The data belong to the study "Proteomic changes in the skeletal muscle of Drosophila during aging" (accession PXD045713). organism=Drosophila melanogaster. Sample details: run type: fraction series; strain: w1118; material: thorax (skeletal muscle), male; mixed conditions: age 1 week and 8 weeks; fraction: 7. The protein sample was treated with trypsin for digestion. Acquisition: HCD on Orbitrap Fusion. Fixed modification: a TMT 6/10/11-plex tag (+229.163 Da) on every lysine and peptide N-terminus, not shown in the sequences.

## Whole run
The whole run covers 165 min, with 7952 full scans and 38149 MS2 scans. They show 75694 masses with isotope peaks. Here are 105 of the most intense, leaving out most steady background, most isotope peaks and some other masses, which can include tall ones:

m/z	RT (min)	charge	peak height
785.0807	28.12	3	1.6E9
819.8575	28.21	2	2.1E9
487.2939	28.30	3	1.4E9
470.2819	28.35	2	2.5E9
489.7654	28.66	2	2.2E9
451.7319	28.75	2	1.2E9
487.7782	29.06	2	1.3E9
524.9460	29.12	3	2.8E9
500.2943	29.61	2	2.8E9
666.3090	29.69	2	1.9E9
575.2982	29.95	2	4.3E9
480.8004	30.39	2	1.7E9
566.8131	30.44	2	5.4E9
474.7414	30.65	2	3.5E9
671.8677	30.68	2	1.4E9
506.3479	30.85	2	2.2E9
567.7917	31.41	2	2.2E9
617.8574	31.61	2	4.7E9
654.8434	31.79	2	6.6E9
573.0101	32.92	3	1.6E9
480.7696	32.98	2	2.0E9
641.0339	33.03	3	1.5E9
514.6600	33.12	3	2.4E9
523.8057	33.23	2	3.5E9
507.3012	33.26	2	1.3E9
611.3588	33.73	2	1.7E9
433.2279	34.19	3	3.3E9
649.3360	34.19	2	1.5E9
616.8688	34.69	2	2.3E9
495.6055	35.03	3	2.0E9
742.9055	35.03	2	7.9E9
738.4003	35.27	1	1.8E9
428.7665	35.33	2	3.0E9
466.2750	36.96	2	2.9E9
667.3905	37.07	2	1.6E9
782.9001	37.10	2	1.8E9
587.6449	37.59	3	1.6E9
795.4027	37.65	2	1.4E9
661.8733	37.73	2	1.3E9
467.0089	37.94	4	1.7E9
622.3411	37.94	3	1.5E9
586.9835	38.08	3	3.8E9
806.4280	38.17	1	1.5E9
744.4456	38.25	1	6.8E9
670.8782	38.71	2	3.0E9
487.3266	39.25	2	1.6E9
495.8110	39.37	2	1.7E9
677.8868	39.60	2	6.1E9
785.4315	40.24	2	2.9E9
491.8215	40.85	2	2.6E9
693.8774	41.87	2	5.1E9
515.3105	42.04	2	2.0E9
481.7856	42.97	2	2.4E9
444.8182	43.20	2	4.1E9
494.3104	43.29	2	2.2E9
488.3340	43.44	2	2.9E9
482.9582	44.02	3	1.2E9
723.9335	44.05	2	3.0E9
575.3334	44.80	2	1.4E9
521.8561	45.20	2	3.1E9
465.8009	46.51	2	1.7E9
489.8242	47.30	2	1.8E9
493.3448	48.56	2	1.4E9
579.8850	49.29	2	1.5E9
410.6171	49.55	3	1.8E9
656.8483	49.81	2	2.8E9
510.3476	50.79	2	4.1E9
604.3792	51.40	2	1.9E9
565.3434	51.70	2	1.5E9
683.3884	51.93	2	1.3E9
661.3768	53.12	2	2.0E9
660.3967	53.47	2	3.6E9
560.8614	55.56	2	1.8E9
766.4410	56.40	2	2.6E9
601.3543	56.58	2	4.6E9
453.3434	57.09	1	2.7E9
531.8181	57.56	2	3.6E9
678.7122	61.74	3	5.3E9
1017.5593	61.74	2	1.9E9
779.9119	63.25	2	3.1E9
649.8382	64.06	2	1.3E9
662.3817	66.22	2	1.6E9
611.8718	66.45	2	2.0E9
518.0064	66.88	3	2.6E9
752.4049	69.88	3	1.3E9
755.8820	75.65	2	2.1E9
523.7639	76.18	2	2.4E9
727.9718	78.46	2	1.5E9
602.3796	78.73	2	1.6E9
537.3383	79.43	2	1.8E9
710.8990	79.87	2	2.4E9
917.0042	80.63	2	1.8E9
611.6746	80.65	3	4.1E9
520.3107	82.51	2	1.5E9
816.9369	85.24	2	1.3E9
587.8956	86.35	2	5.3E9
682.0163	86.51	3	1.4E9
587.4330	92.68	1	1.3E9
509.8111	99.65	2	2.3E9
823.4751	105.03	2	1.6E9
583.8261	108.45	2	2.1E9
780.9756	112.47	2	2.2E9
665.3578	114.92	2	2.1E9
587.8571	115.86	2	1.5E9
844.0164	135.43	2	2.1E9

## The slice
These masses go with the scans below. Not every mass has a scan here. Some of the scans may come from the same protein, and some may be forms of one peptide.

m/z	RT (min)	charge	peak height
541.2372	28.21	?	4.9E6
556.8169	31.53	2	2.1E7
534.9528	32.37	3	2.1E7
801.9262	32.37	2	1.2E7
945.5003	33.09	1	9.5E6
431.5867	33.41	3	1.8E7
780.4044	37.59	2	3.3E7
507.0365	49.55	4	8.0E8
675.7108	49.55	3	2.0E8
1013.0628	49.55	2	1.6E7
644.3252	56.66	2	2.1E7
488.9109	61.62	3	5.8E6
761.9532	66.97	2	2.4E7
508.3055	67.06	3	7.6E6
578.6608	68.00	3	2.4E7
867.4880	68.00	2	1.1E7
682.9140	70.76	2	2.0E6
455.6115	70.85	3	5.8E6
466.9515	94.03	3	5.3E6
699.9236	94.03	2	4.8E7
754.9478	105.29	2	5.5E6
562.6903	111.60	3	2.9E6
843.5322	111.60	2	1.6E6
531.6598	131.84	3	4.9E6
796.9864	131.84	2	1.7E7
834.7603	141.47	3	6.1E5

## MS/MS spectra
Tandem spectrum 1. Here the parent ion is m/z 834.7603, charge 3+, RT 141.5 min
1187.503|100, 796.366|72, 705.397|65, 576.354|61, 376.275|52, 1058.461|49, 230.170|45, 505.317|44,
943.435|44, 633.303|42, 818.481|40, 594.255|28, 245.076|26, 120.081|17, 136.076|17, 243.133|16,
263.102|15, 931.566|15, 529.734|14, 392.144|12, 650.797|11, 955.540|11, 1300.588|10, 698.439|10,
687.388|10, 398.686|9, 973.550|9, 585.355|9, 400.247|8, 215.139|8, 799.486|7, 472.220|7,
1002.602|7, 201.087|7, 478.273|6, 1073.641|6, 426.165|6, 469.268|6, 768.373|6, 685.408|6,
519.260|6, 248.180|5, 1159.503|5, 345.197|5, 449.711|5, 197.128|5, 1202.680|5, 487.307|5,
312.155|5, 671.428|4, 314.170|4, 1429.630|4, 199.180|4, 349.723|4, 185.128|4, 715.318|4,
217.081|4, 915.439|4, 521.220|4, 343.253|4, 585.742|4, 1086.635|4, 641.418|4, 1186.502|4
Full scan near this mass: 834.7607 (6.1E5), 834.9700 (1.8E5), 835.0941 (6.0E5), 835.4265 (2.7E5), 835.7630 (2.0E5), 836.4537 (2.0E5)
Putative peptide: DSSNYFDEIEAALLEAEK
Posterior probability: 99%
Also possible: none close
Peaks accounted for:
imm(F) 120.081
imm(Y) 136.076
int AL 185.128
int EA 201.087
int EI-CO 215.139
int DE-CO 217.081
tag ion 230.170
int EI 243.133
int DE 245.076
int FD 263.102
int IEA 314.170
b1 345.197
y1 376.275
int FDE 392.144
int YFD 426.165
y2-H2O 487.307
y2 505.317
b3 519.260
y3 576.354
b4 633.303
y4-H2O 687.388
y4 705.397
a5 768.373
b5 796.366
y5 818.481
a6 915.439
y6 931.566
b6 943.435
y7 1002.602
b7 1058.461
y8 1073.641
a8 1159.503
b8 1187.503
y9 1202.680
b9 1300.588
b10 1429.630

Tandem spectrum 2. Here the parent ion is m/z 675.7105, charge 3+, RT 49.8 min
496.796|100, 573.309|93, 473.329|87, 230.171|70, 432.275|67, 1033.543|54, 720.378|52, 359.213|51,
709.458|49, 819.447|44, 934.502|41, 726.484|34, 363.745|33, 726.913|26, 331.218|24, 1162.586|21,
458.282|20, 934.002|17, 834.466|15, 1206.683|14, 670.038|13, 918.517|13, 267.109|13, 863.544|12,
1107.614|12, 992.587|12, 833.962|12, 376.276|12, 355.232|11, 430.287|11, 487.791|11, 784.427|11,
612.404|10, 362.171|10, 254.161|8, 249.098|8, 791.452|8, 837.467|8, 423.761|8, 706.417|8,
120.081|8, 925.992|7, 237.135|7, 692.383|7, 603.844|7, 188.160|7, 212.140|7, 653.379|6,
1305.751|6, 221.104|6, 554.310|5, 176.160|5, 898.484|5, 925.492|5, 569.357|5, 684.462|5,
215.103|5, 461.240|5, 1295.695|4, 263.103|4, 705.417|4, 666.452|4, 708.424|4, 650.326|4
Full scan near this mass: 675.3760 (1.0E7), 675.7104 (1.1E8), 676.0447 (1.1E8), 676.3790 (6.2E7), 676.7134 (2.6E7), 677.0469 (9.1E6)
Putative peptide: EVDFVVDEHPRPK
Posterior probability: 99%
Also possible: none close
Peaks accounted for:
imm(F) 120.081
int VD 215.103
tag ion 230.171
int EH-H2O 249.098
int PR 254.161
int DF 263.103
int EH 267.109
a1 331.218
y4-NH3 2+ 355.232
b1 359.213
int VDF 362.171
y4 2+ 363.745
y1 376.276
y5-NH3 2+ 423.761
a2 430.287
y5 2+ 432.275
b2 458.282
int VDFV 461.240
y2 473.329
y6-H2O 2+ 487.791
y6 2+ 496.796
y7 2+ 554.310
b3 573.309
y8 2+ 603.844
y3-NH3 612.404
b9 2+ 650.326
y9 2+ 653.379
precursor-NH3 3+ 670.038
a4 692.383
y4-NH3 709.458
b4 720.378
y4 726.484
y10 2+ 726.913
y11 2+ 784.427
a5 791.452
b5 819.447
y12 2+ 833.962
y12 2+ isotope 834.466
y5 863.544
b6 918.517
y6 992.587
b7 1033.543
y7 1107.614
b8 1162.586
y8 1206.683
y9 1305.751

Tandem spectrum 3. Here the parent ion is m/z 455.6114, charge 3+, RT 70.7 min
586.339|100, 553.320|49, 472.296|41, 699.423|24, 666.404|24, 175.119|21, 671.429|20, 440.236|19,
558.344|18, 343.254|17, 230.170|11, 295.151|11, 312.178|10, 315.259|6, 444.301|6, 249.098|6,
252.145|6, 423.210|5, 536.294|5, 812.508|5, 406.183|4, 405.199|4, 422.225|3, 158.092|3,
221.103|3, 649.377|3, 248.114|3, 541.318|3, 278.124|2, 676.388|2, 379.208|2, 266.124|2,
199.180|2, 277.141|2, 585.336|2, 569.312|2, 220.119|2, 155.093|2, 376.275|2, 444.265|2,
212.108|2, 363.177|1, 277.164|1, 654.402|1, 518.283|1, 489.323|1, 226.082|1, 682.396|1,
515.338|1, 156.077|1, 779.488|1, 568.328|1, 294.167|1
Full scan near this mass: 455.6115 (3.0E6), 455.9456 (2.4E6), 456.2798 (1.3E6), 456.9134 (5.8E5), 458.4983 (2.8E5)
Putative peptide: LENILLQHR
Posterior probability: 99%
Also possible: none close
Peaks accounted for:
y1-NH3 158.092
y1 175.119
y3-NH3 2+ 212.108
tag ion 230.170
int QH 266.124
y4 2+ 277.164
y2-H2O 294.167
y2-NH3 295.151
y2 312.178
a1 315.259
b1 343.254
int LQH 379.208
y3-H2O 422.225
y3-NH3 423.210
y3 440.236
a2 444.301
b2 472.296
y4-NH3 536.294
y4 553.320
a3 558.344
b3-H2O 568.328
b3-NH3 569.312
b3 586.339
y5-NH3 649.377
y5 666.404
a4 671.429
b4-NH3 682.396
b4 699.423
y6 779.488
b5 812.508

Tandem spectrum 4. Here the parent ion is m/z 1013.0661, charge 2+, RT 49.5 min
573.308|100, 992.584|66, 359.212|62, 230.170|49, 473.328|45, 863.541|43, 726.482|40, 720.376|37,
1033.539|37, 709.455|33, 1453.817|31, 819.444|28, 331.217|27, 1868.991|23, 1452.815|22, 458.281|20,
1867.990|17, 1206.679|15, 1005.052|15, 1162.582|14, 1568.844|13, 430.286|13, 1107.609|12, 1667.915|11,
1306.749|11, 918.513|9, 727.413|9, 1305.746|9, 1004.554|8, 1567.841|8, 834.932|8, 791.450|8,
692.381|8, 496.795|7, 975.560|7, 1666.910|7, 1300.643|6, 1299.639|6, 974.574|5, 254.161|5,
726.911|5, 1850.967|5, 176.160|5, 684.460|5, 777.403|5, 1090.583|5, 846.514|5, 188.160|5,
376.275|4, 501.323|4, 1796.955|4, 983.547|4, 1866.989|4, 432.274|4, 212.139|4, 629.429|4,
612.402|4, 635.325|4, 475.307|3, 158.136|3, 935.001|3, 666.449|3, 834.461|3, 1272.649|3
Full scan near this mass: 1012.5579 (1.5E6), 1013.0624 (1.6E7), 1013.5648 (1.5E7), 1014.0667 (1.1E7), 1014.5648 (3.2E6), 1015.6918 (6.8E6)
Same neutral mass as scan 2, in a different charge state and at about the same time. Recurring here: scan 2's y4, y5, y6, y6 2+, y7, y8, y9 and y10 2+.
Putative peptide: EVDFVVDEHPRPK
Posterior probability: 99%
Also possible: none close
Peaks accounted for:
tag ion 230.170
int PR 254.161
a1 331.217
b1 359.212
y1 376.275
a2 430.286
b2 458.281
y2 473.328
y6 2+ 496.795
b3 573.308
y3-NH3 612.402
y3 629.429
a4 692.381
y4-NH3 709.455
b4 720.376
y4 726.482
y10 2+ 726.911
y10 2+ isotope 727.413
a5 791.450
b5 819.444
y5-NH3 846.514
y5 863.541
b6 918.513
y6-H2O 974.574
y6-NH3 975.560
y6 992.584
precursor-NH3 2+ 1004.554
precursor-NH3 2+ isotope 1005.052
b7 1033.539
y7-NH3 1090.583
y7 1107.609
b8 1162.582
y8 1206.679
b9 1299.639
b9 isotope 1300.643
y9 1305.746
y9 isotope 1306.749
y10 1452.815
y10 isotope 1453.817
y11 1567.841
y11 isotope 1568.844
y12 1666.910
y12 isotope 1667.915

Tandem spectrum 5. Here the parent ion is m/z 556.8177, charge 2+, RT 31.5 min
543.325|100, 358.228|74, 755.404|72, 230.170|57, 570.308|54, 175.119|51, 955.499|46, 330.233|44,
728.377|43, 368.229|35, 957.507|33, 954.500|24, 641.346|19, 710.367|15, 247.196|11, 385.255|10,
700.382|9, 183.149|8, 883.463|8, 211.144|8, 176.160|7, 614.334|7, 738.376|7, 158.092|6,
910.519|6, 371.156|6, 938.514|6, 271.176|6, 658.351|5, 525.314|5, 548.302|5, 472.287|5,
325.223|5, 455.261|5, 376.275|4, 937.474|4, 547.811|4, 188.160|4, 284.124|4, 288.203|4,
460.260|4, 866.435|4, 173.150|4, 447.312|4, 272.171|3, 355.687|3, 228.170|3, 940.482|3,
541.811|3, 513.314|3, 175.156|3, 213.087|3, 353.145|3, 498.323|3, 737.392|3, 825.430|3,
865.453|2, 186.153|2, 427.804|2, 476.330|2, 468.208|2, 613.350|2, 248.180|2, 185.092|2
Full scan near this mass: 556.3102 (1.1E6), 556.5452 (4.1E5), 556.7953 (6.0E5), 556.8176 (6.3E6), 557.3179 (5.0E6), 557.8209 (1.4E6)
Putative peptide: QPDASPLR
Posterior probability: 99%
Also possible: none close
Peaks accounted for:
y1-NH3 158.092
y1 175.119
int PL-CO 183.149
int SP 185.092
int PL 211.144
int PD 213.087
tag ion 230.170
y2-NH3 271.176
int PDA 284.124
y2 288.203
a1 330.233
b1 358.228
y3-NH3 368.229
int PDAS 371.156
y3 385.255
y4-NH3 455.261
int PDASP 468.208
y4 472.287
y5-H2O 525.314
y5 543.325
precursor-H2O 2+ 547.811
precursor-NH3 2+ 548.302
b3 570.308
a4 613.350
b4 641.346
y6 658.351
a5 700.382
b5-H2O 710.367
b5 728.377
y7-H2O 737.392
y7-NH3 738.376
y7 755.404
b6 825.430
a7 910.519
b7 938.514

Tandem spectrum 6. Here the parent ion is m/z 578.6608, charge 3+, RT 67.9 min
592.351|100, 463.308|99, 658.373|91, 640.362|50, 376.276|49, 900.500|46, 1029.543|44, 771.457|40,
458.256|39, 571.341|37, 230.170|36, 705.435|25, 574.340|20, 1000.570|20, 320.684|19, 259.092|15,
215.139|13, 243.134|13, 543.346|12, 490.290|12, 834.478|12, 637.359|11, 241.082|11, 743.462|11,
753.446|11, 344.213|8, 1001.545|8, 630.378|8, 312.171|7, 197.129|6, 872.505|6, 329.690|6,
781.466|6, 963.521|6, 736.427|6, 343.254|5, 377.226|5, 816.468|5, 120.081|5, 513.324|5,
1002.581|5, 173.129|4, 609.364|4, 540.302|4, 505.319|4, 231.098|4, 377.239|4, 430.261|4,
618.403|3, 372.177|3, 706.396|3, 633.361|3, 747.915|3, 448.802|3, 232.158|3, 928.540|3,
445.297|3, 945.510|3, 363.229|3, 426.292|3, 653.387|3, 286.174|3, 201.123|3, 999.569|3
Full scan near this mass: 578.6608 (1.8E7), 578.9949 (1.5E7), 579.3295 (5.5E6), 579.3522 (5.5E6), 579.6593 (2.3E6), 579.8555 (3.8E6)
Putative peptide: NNLSIEEIESK
Posterior probability: 99%
Also possible: none close
Peaks accounted for:
int LS-CO 173.129
int LS 201.123
int IE-CO 215.139
tag ion 230.170
int EE-CO 231.098
y2 2+ 232.158
int EE-H2O 241.082
int IE 243.134
int EE 259.092
b1 344.213
int IEE 372.177
y1 376.276
a2 430.261
y2-H2O 445.297
b2 458.256
y2 463.308
a3 543.346
b3 571.341
y3-H2O 574.340
y3 592.351
a4 630.378
b4-H2O 640.362
b4 658.373
y4 705.435
a5 743.462
b5-H2O 753.446
b5 771.457
y5-H2O 816.468
y5 834.478
a6 872.505
b6 900.500
y6-H2O 945.510
y6 963.521
a7 1001.545
b7 1029.543

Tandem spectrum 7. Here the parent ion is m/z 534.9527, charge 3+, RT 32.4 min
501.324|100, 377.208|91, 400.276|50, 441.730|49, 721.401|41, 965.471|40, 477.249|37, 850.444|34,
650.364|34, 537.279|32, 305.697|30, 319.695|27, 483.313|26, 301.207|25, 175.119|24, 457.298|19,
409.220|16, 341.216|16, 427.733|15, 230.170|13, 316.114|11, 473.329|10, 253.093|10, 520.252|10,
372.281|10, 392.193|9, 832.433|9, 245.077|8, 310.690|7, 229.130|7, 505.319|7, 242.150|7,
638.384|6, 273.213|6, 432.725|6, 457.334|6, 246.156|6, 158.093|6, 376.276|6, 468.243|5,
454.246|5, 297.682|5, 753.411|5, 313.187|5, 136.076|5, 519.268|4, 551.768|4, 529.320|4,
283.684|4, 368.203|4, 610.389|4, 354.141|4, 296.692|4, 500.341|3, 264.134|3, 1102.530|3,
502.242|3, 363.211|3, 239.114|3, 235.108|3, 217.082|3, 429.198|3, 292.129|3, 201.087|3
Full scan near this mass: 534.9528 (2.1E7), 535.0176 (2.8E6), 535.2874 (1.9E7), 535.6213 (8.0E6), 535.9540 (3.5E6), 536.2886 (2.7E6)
Putative peptide: AVTHDEALQYAR
Posterior probability: 99%
Also possible: none close
Peaks accounted for:
imm(Y) 136.076
y1-NH3 158.093
y1 175.119
int EA 201.087
int DE-CO 217.082
y2-NH3 229.130
tag ion 230.170
int YA 235.108
int TH 239.114
int LQ 242.150
int DE 245.077
y2 246.156
int HD 253.093
int QY-CO 264.134
a1 273.213
int QY 292.129
b1 301.207
b4-H2O 2+ 310.690
int ALQ 313.187
int DEA 316.114
b4 2+ 319.695
int THD 354.141
b5-H2O 2+ 368.203
a2 372.281
b5 2+ 377.208
y3-NH3 392.193
b2 400.276
y3 409.220
int DEAL 429.198
b6-H2O 2+ 432.725
b6 2+ 441.730
b7-H2O 2+ 468.243
a3 473.329
b7 2+ 477.249
b3-H2O 483.313
b3 501.324
y4-H2O 519.268
y4-NH3 520.252
y4 537.279
y9 2+ 551.768
a4 610.389
b4 638.384
y5 650.364
y6 721.401
b5 753.411
y7-H2O 832.433
y7 850.444
y8 965.471
y9 1102.530

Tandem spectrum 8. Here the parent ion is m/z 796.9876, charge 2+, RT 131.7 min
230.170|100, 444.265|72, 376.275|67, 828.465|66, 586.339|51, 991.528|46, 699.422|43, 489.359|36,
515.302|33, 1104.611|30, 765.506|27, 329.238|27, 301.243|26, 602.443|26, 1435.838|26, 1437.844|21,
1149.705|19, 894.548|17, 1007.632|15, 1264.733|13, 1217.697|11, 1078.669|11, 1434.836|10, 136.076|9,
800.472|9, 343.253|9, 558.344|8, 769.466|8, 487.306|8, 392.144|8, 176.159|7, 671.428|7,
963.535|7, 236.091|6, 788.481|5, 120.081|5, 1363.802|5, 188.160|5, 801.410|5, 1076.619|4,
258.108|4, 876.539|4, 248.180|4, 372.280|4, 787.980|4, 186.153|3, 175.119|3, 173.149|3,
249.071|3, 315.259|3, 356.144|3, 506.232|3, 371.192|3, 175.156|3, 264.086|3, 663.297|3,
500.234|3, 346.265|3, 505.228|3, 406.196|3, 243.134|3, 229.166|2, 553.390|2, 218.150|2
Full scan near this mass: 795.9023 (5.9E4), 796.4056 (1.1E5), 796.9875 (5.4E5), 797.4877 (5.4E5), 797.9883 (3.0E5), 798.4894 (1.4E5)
Putative peptide: VDAALEYLLK
Posterior probability: 99%
Also possible: none close
Peaks accounted for:
imm(Y) 136.076
tag ion 230.170
int LE 243.134
int DAA 258.108
a1 301.243
b1 329.238
int DAAL 371.192
y1 376.275
int LEY 406.196
b2 444.265
a3 487.306
y2 489.359
b3 515.302
a4 558.344
b4 586.339
y3 602.443
a5 671.428
b5 699.422
y4 765.506
precursor-H2O 2+ 787.980
precursor-H2O 2+ isotope 788.481
a6 800.472
b6 828.465
y5-H2O 876.539
y5 894.548
a7 963.535
b7 991.528
y6 1007.632
a8 1076.619
y7 1078.669
b8 1104.611
y8 1149.705
b9 1217.697
y9 1264.733

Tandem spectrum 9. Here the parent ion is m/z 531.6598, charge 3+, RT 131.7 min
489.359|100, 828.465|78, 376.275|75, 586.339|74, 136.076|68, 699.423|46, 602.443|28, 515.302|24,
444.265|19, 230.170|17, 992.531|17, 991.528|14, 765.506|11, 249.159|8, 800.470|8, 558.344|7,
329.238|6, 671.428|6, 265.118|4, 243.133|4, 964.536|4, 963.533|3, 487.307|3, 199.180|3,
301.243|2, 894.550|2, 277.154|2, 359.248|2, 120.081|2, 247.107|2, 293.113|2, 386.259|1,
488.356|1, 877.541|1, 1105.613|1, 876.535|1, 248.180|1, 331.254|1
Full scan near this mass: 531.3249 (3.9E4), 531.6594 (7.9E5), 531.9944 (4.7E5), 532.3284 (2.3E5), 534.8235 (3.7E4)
The same neutral mass as scan 8, at another charge and at about the same time. Shared peaks include scan 8's b5, b6, b7, y1, y2, y3, y4 and y5.
Putative peptide: VDAALEYLLK
Posterior probability: 99%
Also possible: none close
Peaks accounted for:
imm(Y) 136.076
tag ion 230.170
int LE 243.133
int YL-CO 249.159
int EY-CO 265.118
int YL 277.154
int EY 293.113
a1 301.243
b1 329.238
y1-NH3 359.248
y1 376.275
b2 444.265
a3 487.307
y2 489.359
b3 515.302
a4 558.344
b4 586.339
y3 602.443
a5 671.428
b5 699.423
y4 765.506
a6 800.470
b6 828.465
y5-H2O 876.535
y5-H2O isotope 877.541
y5 894.550
a7 963.533
b7 991.528
b7 isotope 992.531

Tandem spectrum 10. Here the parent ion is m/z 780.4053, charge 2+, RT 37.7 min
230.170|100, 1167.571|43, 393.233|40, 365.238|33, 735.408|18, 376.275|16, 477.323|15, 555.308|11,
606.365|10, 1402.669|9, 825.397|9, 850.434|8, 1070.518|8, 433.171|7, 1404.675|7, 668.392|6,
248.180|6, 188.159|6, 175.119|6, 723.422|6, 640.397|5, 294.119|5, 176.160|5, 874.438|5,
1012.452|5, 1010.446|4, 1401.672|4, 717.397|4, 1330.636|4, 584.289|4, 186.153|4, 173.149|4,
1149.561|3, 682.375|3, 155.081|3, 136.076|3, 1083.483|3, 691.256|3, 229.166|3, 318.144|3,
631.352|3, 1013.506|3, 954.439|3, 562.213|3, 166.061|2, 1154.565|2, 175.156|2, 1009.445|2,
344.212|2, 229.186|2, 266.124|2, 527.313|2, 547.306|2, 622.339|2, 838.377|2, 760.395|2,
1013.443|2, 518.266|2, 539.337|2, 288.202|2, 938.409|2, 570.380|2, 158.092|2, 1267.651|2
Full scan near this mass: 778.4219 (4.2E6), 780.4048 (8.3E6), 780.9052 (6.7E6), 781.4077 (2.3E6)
Putative peptide: YPGYDEETK
Posterior probability: 99%
Also possible: none close
Peaks accounted for:
imm(Y) 136.076
int PG 155.081
tag ion 230.170
int PGY 318.144
a1 365.238
y1 376.275
b1 393.233
int PGYD 433.171
y2 477.323
b3 547.306
int PGYDE 562.213
y8 2+ 584.289
y3 606.365
int PGYDEE 691.256
y4-H2O 717.397
y4 735.408
b5 825.397
y5 850.434
b6 954.439
y6 1013.506
y7 1070.518
b7 1083.483
y8-H2O 1149.561
y8 1167.571

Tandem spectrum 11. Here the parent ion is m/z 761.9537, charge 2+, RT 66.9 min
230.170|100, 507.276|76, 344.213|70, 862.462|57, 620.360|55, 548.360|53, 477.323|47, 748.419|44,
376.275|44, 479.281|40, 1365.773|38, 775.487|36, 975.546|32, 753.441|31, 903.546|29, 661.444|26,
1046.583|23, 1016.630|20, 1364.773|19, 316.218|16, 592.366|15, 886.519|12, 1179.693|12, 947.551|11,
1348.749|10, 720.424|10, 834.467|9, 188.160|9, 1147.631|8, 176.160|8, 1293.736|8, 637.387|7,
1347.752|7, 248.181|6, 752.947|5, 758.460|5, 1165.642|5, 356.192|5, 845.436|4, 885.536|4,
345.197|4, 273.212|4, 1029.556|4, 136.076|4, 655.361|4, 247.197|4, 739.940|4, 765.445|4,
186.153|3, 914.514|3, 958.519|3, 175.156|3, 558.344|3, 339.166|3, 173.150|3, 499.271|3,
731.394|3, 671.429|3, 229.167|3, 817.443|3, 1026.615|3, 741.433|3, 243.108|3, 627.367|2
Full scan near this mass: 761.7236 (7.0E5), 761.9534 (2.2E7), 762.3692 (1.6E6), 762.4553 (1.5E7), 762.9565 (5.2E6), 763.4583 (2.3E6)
Putative peptide: NYLQNLATK
Posterior probability: 99%
Also possible: none close
Peaks accounted for:
imm(Y) 136.076
tag ion 230.170
int QN 243.108
a1 316.218
b1 344.213
int LQN 356.192
y1 376.275
y2 477.323
a2 479.281
b2 507.276
y3 548.360
a3 592.366
b3 620.360
y4 661.444
a4 720.424
b4-NH3 731.394
b4 748.419
precursor-H2O 2+ 752.947
precursor-NH3 2+ 753.441
y5-NH3 758.460
y5 775.487
a5 834.467
b5-NH3 845.436
b5 862.462
y6-H2O 885.536
y6-NH3 886.519
y6 903.546
a6 947.551
b6-NH3 958.519
b6 975.546
y7 1016.630
b7-NH3 1029.556
b7 1046.583
b8 1147.631
y8 1179.693

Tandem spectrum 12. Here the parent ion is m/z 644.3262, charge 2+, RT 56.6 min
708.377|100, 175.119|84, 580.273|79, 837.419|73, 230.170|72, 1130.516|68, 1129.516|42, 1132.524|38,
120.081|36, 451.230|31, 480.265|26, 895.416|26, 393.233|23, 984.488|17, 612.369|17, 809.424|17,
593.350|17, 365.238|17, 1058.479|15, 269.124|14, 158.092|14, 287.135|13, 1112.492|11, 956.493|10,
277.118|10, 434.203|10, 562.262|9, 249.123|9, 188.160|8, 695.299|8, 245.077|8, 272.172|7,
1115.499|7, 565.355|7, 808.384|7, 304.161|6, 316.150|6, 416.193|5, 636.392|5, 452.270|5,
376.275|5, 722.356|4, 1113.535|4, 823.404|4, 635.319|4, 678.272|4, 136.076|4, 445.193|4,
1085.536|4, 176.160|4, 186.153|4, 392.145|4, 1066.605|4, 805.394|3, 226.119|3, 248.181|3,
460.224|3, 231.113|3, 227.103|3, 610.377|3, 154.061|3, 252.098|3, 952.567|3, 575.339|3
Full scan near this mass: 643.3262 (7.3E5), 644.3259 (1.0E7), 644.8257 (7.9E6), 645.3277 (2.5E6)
Putative peptide: YSLDEFER
Posterior probability: 99%
Also possible: none close
Peaks accounted for:
imm(F) 120.081
imm(Y) 136.076
y1-NH3 158.092
y1 175.119
tag ion 230.170
int DE 245.077
int EF-CO 249.123
int EF 277.118
y2-NH3 287.135
y2 304.161
int SLD 316.150
a1 365.238
int DEF 392.145
b1 393.233
y3-NH3 434.203
int SLDE 445.193
y3 451.230
a2 452.270
b2 480.265
y4-H2O 562.262
a3 565.355
b3-H2O 575.339
y4 580.273
b3 593.350
precursor-H2O 2+ 635.319
y5-NH3 678.272
y5 695.299
b4 708.377
y6 808.384
a5 809.424
b5 837.419
y7 895.416
a6 956.493
b6 984.488
a7 1085.536
b7 1113.535

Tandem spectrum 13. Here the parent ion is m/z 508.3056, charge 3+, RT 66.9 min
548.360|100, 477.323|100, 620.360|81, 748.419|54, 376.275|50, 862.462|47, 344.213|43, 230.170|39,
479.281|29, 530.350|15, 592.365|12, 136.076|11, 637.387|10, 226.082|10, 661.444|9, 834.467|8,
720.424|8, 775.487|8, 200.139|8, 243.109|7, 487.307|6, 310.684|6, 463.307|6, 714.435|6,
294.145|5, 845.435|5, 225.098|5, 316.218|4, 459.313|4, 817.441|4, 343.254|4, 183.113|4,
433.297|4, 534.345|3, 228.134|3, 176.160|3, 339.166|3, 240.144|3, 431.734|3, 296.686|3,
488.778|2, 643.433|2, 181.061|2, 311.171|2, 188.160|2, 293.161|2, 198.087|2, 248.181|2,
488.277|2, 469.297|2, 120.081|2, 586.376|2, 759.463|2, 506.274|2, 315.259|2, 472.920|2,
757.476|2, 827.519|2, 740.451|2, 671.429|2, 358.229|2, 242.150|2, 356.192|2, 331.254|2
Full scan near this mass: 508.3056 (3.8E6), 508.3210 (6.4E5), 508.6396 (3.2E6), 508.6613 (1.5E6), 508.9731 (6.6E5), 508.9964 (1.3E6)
Same neutral mass as scan 11, in a different charge state and at about the same time. Recurring here: that scan's b3, b4, b5, y1, y2, y3, y4 and y5.
Putative peptide: NYLQNLATK
Posterior probability: 99%
Also possible: none close
Peaks accounted for:
imm(Y) 136.076
int NL-CO 200.139
int NL 228.134
tag ion 230.170
int LQ 242.150
int QN 243.109
a1 316.218
b1 344.213
int LQN 356.192
y1 376.275
y2-H2O 459.313
y2 477.323
a2 479.281
y3-H2O 530.350
y3 548.360
a3 592.365
b3 620.360
y4-H2O 643.433
y4 661.444
a4 720.424
b4 748.419
y5-H2O 757.476
y5 775.487
a5 834.467
b5-NH3 845.435
b5 862.462

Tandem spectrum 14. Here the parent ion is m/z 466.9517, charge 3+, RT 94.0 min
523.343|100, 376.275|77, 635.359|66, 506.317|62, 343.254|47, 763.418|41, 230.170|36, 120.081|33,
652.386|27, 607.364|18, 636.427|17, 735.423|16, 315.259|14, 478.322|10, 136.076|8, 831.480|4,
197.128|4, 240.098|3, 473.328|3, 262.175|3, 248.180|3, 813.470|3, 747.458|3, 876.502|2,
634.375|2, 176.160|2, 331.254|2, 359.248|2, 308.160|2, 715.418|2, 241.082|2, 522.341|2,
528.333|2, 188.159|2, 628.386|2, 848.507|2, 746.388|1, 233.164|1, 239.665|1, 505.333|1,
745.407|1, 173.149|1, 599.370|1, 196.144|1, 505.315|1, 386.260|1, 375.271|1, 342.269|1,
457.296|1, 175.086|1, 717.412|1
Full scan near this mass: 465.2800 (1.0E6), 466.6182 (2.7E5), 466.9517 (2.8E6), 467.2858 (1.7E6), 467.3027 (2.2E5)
Putative peptide: LYEQLFK
Posterior probability: 99%
Also possible: none close
Peaks accounted for:
imm(F) 120.081
imm(Y) 136.076
tag ion 230.170
y2 2+ 262.175
a1 315.259
b1 343.254
y1-NH3 359.248
y1 376.275
a2 478.322
y2-H2O 505.333
b2 506.317
y2 523.343
a3 607.364
b3 635.359
y3 636.427
a4 735.423
b4-H2O 745.407
b4-NH3 746.388
y4-NH3 747.458
b4 763.418
a5 848.507
b5 876.502

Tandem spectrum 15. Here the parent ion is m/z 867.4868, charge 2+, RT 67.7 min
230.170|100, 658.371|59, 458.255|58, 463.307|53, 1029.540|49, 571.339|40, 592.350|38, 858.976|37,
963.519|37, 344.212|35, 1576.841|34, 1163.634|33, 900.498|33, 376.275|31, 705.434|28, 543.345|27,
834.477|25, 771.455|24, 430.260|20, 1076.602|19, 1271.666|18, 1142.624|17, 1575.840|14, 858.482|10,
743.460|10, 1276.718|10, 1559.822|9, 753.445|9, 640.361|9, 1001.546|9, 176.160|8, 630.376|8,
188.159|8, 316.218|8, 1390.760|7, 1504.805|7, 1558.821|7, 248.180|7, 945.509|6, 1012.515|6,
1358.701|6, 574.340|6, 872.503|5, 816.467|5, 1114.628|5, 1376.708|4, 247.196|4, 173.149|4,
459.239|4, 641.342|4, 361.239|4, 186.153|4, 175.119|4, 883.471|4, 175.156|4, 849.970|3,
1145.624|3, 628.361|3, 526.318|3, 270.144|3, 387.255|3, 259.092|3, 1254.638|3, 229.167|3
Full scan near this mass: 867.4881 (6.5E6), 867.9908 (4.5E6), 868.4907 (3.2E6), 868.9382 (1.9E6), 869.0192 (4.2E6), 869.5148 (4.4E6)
Same neutral mass as scan 6, in a different charge state and at about the same time. Shared peaks include scan 6's b6, b7, y1, y2, y3, y4, y5 and y6.
Putative peptide: NNLSIEEIESK
Posterior probability: 99%
Also possible: none close
Peaks accounted for:
tag ion 230.170
int EE 259.092
a1 316.218
b1 344.212
y1 376.275
a2 430.260
b2 458.255
y2 463.307
a3 543.345
b3 571.339
y3-H2O 574.340
y3 592.350
a4 630.376
b4-H2O 640.361
b4-NH3 641.342
b4 658.371
y4 705.434
a5 743.460
b5-H2O 753.445
b5 771.455
y5-H2O 816.467
y5 834.477
precursor-H2O 2+ 858.482
precursor-NH3 2+ 858.976
a6 872.503
b6-NH3 883.471
b6 900.498
y6-H2O 945.509
y6 963.519
a7 1001.546
b7-NH3 1012.515
b7 1029.540
y7 1076.602
a8 1114.628
b8 1142.624
y8-H2O 1145.624
y8 1163.634
b9-NH3 1254.638
b9 1271.666
y9 1276.718
b10 1358.701
y10 1390.760

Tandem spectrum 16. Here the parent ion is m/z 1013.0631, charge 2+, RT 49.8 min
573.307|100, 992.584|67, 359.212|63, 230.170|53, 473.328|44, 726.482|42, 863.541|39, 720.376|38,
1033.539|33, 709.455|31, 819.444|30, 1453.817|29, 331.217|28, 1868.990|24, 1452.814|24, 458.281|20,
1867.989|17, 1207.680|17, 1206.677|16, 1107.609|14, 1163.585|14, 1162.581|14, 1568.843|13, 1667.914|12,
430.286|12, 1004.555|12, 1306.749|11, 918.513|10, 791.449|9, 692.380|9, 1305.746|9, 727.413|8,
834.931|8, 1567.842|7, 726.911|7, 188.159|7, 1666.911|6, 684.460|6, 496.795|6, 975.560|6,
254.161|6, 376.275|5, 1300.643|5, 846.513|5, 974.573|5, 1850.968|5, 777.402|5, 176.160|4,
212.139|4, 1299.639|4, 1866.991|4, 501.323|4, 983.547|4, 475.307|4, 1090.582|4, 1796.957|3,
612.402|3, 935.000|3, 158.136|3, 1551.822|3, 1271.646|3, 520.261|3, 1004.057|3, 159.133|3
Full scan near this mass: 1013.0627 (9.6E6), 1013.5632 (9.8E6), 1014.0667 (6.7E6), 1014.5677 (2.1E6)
Same neutral mass as scan 2, at another charge and at about the same time. The peaks in common include scan 2's y4, y5, y6, y6 2+, y7, y8, y9 and y10 2+.
Putative peptide: EVDFVVDEHPRPK
Posterior probability: 99%
Also possible: none close
Peaks accounted for:
tag ion 230.170
int PR 254.161
a1 331.217
b1 359.212
y1 376.275
a2 430.286
b2 458.281
y2 473.328
y6 2+ 496.795
int EHPR 520.261
b3 573.307
y3-NH3 612.402
a4 692.380
y4-NH3 709.455
b4 720.376
y4 726.482
y10 2+ 726.911
y10 2+ isotope 727.413
a5 791.449
b5 819.444
y5-NH3 846.513
y5 863.541
b6 918.513
y6-H2O 974.573
y6-NH3 975.560
y6 992.584
precursor-H2O 2+ 1004.057
precursor-NH3 2+ 1004.555
b7 1033.539
y7-NH3 1090.582
y7 1107.609
b8 1162.581
b8 isotope 1163.585
y8 1206.677
y8 isotope 1207.680
a9 1271.646
b9 1299.639
b9 isotope 1300.643
y9 1305.746
y9 isotope 1306.749
y10 1452.814
y10 isotope 1453.817
y11 1567.842
y11 isotope 1568.843
y12 1666.911
y12 isotope 1667.914

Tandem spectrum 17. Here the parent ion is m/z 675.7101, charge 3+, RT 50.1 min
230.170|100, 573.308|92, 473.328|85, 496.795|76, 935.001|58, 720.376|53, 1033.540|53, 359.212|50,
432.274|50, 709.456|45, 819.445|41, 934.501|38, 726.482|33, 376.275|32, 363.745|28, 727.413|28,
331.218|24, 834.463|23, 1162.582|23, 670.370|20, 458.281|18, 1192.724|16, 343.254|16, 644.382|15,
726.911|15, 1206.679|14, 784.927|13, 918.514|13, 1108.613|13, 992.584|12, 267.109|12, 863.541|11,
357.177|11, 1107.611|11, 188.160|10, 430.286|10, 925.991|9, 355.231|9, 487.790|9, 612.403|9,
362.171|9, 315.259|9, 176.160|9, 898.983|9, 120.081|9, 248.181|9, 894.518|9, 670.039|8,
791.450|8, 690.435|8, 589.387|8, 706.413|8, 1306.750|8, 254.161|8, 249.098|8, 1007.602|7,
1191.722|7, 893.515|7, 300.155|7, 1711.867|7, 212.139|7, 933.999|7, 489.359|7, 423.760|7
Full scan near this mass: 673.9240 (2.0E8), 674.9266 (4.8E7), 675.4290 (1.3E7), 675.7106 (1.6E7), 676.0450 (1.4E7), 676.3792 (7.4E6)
Same precursor as scan 2 and at about the same time. Recurring here: that scan's y4 2+, y5, y5 2+, y6, y6 2+, y7, y8 and y10 2+.
Putative peptide: EVDFVVDEHPRPK
Posterior probability: 99%
Also possible: none close
Peaks accounted for:
imm(F) 120.081
tag ion 230.170
int EH-H2O 249.098
int PR 254.161
int EH 267.109
a1 331.218
y4-NH3 2+ 355.231
b1 359.212
int VDF 362.171
y4 2+ 363.745
y1 376.275
y5-NH3 2+ 423.760
a2 430.286
y5 2+ 432.274
b2 458.281
y2 473.328
y6-H2O 2+ 487.790
y6 2+ 496.795
b3 573.308
y3-NH3 612.403
precursor-NH3 3+ 670.039
y4-NH3 709.456
b4 720.376
y4 726.482
y10 2+ 726.911
a5 791.450
b5 819.445
y5 863.541
b6 918.514
y6 992.584
b7 1033.540
y7 1107.611
y7 isotope 1108.613
b8 1162.582
y8 1206.679

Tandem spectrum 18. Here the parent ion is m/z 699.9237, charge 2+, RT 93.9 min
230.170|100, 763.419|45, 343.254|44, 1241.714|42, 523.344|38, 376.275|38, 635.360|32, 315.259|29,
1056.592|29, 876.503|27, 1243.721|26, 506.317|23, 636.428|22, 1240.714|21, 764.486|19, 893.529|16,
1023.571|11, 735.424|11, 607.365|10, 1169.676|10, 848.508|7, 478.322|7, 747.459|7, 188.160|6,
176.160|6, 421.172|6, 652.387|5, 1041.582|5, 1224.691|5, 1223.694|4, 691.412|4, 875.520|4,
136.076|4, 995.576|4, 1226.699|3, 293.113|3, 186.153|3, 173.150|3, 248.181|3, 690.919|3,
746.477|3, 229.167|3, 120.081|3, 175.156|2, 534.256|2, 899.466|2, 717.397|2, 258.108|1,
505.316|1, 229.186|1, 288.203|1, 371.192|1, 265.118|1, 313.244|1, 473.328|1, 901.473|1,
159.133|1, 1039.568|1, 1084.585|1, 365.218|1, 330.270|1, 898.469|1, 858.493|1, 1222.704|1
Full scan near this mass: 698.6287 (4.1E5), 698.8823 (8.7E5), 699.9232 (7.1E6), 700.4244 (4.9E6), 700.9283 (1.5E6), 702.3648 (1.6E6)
The same neutral mass as scan 14, in a different charge state and at about the same time. Shared peaks include scan 14's b1, b2, b3, b4, b5, y1, y2 and y3.
Putative peptide: LYEQLFK
Posterior probability: 99%
Also possible: none close
Peaks accounted for:
imm(F) 120.081
imm(Y) 136.076
tag ion 230.170
int EQ 258.108
int YE-CO 265.118
int YE 293.113
a1 315.259
b1 343.254
int EQL 371.192
y1 376.275
int YEQ 421.172
a2 478.322
b2 506.317
y2 523.344
int YEQL 534.256
a3 607.365
b3 635.360
y3 636.428
precursor-H2O 2+ 690.919
precursor-NH3 2+ 691.412
a4 735.424
y4-H2O 746.477
y4-NH3 747.459
b4 763.419
y4 764.486
a5 848.508
b5-H2O 858.493
y5-H2O 875.520
b5 876.503
y5 893.529
a6 995.576
b6 1023.571
y6-NH3 1039.568
y6 1056.592

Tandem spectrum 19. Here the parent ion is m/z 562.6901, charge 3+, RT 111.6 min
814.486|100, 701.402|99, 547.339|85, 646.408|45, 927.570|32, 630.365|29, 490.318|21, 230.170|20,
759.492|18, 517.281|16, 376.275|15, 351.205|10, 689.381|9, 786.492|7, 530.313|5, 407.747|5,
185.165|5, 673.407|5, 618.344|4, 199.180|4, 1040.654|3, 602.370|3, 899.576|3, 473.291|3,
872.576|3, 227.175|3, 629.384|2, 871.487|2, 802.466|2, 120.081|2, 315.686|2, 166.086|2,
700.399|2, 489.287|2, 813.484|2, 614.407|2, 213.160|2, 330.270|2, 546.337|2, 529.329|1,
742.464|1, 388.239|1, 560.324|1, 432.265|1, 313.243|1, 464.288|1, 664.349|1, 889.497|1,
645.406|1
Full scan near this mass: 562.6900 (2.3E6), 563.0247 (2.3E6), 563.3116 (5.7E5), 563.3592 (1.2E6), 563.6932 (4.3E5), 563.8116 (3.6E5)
Putative peptide: GTEIALIIVGNK
Posterior probability: 99%
Also possible: none close
Peaks accounted for:
int IV-CO 185.165
int LI-CO 199.180
int IV 213.160
int LI 227.175
tag ion 230.170
y1 376.275
b2 388.239
y2-NH3 473.291
a3 489.287
y2 490.318
b3 517.281
y3-H2O 529.329
y3-NH3 530.313
y3 547.339
a4 602.370
y4-NH3 629.384
b4 630.365
y4 646.408
a5 673.407
b5 701.402
y5-NH3 742.464
y5 759.492
a6 786.492
b6 814.486
y6 872.576
a7 899.576
b7 927.570
b8 1040.654

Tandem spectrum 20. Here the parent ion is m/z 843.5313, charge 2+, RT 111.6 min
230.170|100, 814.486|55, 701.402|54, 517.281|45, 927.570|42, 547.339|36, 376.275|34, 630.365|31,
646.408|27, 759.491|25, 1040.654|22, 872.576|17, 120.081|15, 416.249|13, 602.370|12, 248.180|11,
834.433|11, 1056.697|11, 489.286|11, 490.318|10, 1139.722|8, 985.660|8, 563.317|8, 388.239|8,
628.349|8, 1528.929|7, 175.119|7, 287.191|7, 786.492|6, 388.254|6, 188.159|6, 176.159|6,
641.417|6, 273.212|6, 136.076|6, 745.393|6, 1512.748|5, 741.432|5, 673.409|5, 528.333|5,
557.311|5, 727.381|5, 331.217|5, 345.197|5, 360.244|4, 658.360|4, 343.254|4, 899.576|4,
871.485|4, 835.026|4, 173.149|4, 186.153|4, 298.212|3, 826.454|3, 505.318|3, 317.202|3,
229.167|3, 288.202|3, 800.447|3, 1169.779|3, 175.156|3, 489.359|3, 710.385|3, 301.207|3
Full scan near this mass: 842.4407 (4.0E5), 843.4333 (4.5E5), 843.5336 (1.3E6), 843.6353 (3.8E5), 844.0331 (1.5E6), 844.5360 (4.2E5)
Same neutral mass as scan 19, at another charge and at about the same time. The peaks in common include scan 19's b7, b8, y1, y2, y3, y4, y5 and y6.
Putative peptide: GTEIALIIVGNK
Posterior probability: 99%
Also possible: none close
Peaks accounted for:
tag ion 230.170
b1 287.191
int IAL 298.212
a2 360.244
y1 376.275
b2 388.239
a3 489.286
y2 490.318
b3 517.281
y3 547.339
a4 602.370
b4 630.365
y4 646.408
a5 673.409
b5 701.402
y5 759.491
a6 786.492
b6 814.486
y6 872.576
a7 899.576
b7 927.570
y7 985.660
b8 1040.654
y8 1056.697
b9 1139.722
y9 1169.779

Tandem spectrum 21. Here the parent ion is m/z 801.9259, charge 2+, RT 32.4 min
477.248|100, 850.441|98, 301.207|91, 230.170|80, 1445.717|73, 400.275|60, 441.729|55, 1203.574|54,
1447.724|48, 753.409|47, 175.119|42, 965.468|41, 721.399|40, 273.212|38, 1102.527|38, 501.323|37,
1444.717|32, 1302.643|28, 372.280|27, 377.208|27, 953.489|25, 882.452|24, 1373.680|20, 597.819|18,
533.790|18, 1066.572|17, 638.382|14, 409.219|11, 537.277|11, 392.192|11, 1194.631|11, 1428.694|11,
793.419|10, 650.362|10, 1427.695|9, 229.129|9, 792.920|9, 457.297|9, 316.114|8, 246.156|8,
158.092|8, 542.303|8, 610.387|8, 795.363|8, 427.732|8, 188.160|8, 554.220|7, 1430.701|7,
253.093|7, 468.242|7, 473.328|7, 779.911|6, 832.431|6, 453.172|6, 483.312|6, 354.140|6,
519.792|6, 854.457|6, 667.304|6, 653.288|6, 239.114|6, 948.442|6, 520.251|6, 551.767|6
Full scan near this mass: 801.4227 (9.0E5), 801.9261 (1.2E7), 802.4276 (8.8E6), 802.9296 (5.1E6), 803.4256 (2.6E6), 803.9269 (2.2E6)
Same neutral mass as scan 7, in a different charge state and at about the same time. The peaks in common include that scan's y3, y4, y5, y6, y7, y8, y9 and y9 2+.
Putative peptide: AVTHDEALQYAR
Posterior probability: 99%
Also possible: none close
Peaks accounted for:
y1-NH3 158.092
y1 175.119
y2-NH3 229.129
tag ion 230.170
int TH 239.114
y2 246.156
int HD 253.093
a1 273.212
b1 301.207
int DEA 316.114
int THD 354.140
a2 372.280
y3-NH3 392.192
b2 400.275
y3 409.219
b6 2+ 441.729
int HDEA 453.172
b7-H2O 2+ 468.242
a3 473.328
b7 2+ 477.248
b3-H2O 483.312
b3 501.323
y4-NH3 520.251
b8 2+ 533.790
y4 537.277
y9 2+ 551.767
b9 2+ 597.819
a4 610.387
b4 638.382
y5 650.362
y6 721.399
b5 753.409
precursor-H2O 2+ 792.920
precursor-NH3 2+ 793.419
y7-H2O 832.431
y7 850.441
a6 854.457
b6 882.452
y8-NH3 948.442
b7 953.489
y8 965.468
b8 1066.572
y9 1102.527
b9 1194.631
y10 1203.574
y11 1302.643

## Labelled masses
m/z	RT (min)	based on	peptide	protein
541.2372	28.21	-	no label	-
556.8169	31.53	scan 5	QPDASPLR	Rab21-RC
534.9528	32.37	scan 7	AVTHDEALQYAR	Rab21-RC
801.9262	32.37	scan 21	AVTHDEALQYAR	Rab21-RC
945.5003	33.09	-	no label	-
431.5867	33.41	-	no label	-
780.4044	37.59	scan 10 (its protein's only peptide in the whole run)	YPGYDEETK	ChT (rests on one peptide)
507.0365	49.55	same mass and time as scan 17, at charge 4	EVDFVVDEHPRPK	Acaa
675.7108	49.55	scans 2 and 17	EVDFVVDEHPRPK	Acaa
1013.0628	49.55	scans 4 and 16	EVDFVVDEHPRPK	Acaa
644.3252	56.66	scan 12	YSLDEFER	Tig
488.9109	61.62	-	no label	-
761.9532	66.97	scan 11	NYLQNLATK	Tig
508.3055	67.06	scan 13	NYLQNLATK	Tig
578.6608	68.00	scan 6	NNLSIEEIESK	Tig
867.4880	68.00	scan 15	NNLSIEEIESK	Tig
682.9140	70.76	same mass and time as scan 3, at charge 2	LENILLQHR	Tig
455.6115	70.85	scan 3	LENILLQHR	Tig
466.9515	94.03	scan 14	LYEQLFK	GlnRS
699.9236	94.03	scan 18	LYEQLFK	GlnRS
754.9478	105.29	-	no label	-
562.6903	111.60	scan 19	GTEIALIIVGNK	Rab21-RC
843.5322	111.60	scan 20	GTEIALIIVGNK	Rab21-RC
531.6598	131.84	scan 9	VDAALEYLLK	GlnRS
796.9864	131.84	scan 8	VDAALEYLLK	GlnRS
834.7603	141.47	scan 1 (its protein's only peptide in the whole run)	DSSNYFDEIEAALLEAEK	Spf30 (rests on one peptide)

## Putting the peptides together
- Scans 3, 6, 11, 12, 13 and 15: 4 peptides of Tiggrin (Tig, Q9VMD9). These scans cover residues 572-580, 595-603, 800-807 and 871-881 of its 2188 residues.
- Scans 5, 7, 19, 20 and 21: 3 peptides of Ras-related protein Rab-21 (Rab21-RC, C0H6Z7). These scans cover residues 158-169, 177-188 and 224-231 of its 263 residues.
- Scans 8, 9, 14 and 18: 2 peptides of Probable glutamine--tRNA ligase (GlnRS, Q9Y105). These scans cover residues 86-95 and 695-701 of its 778 residues.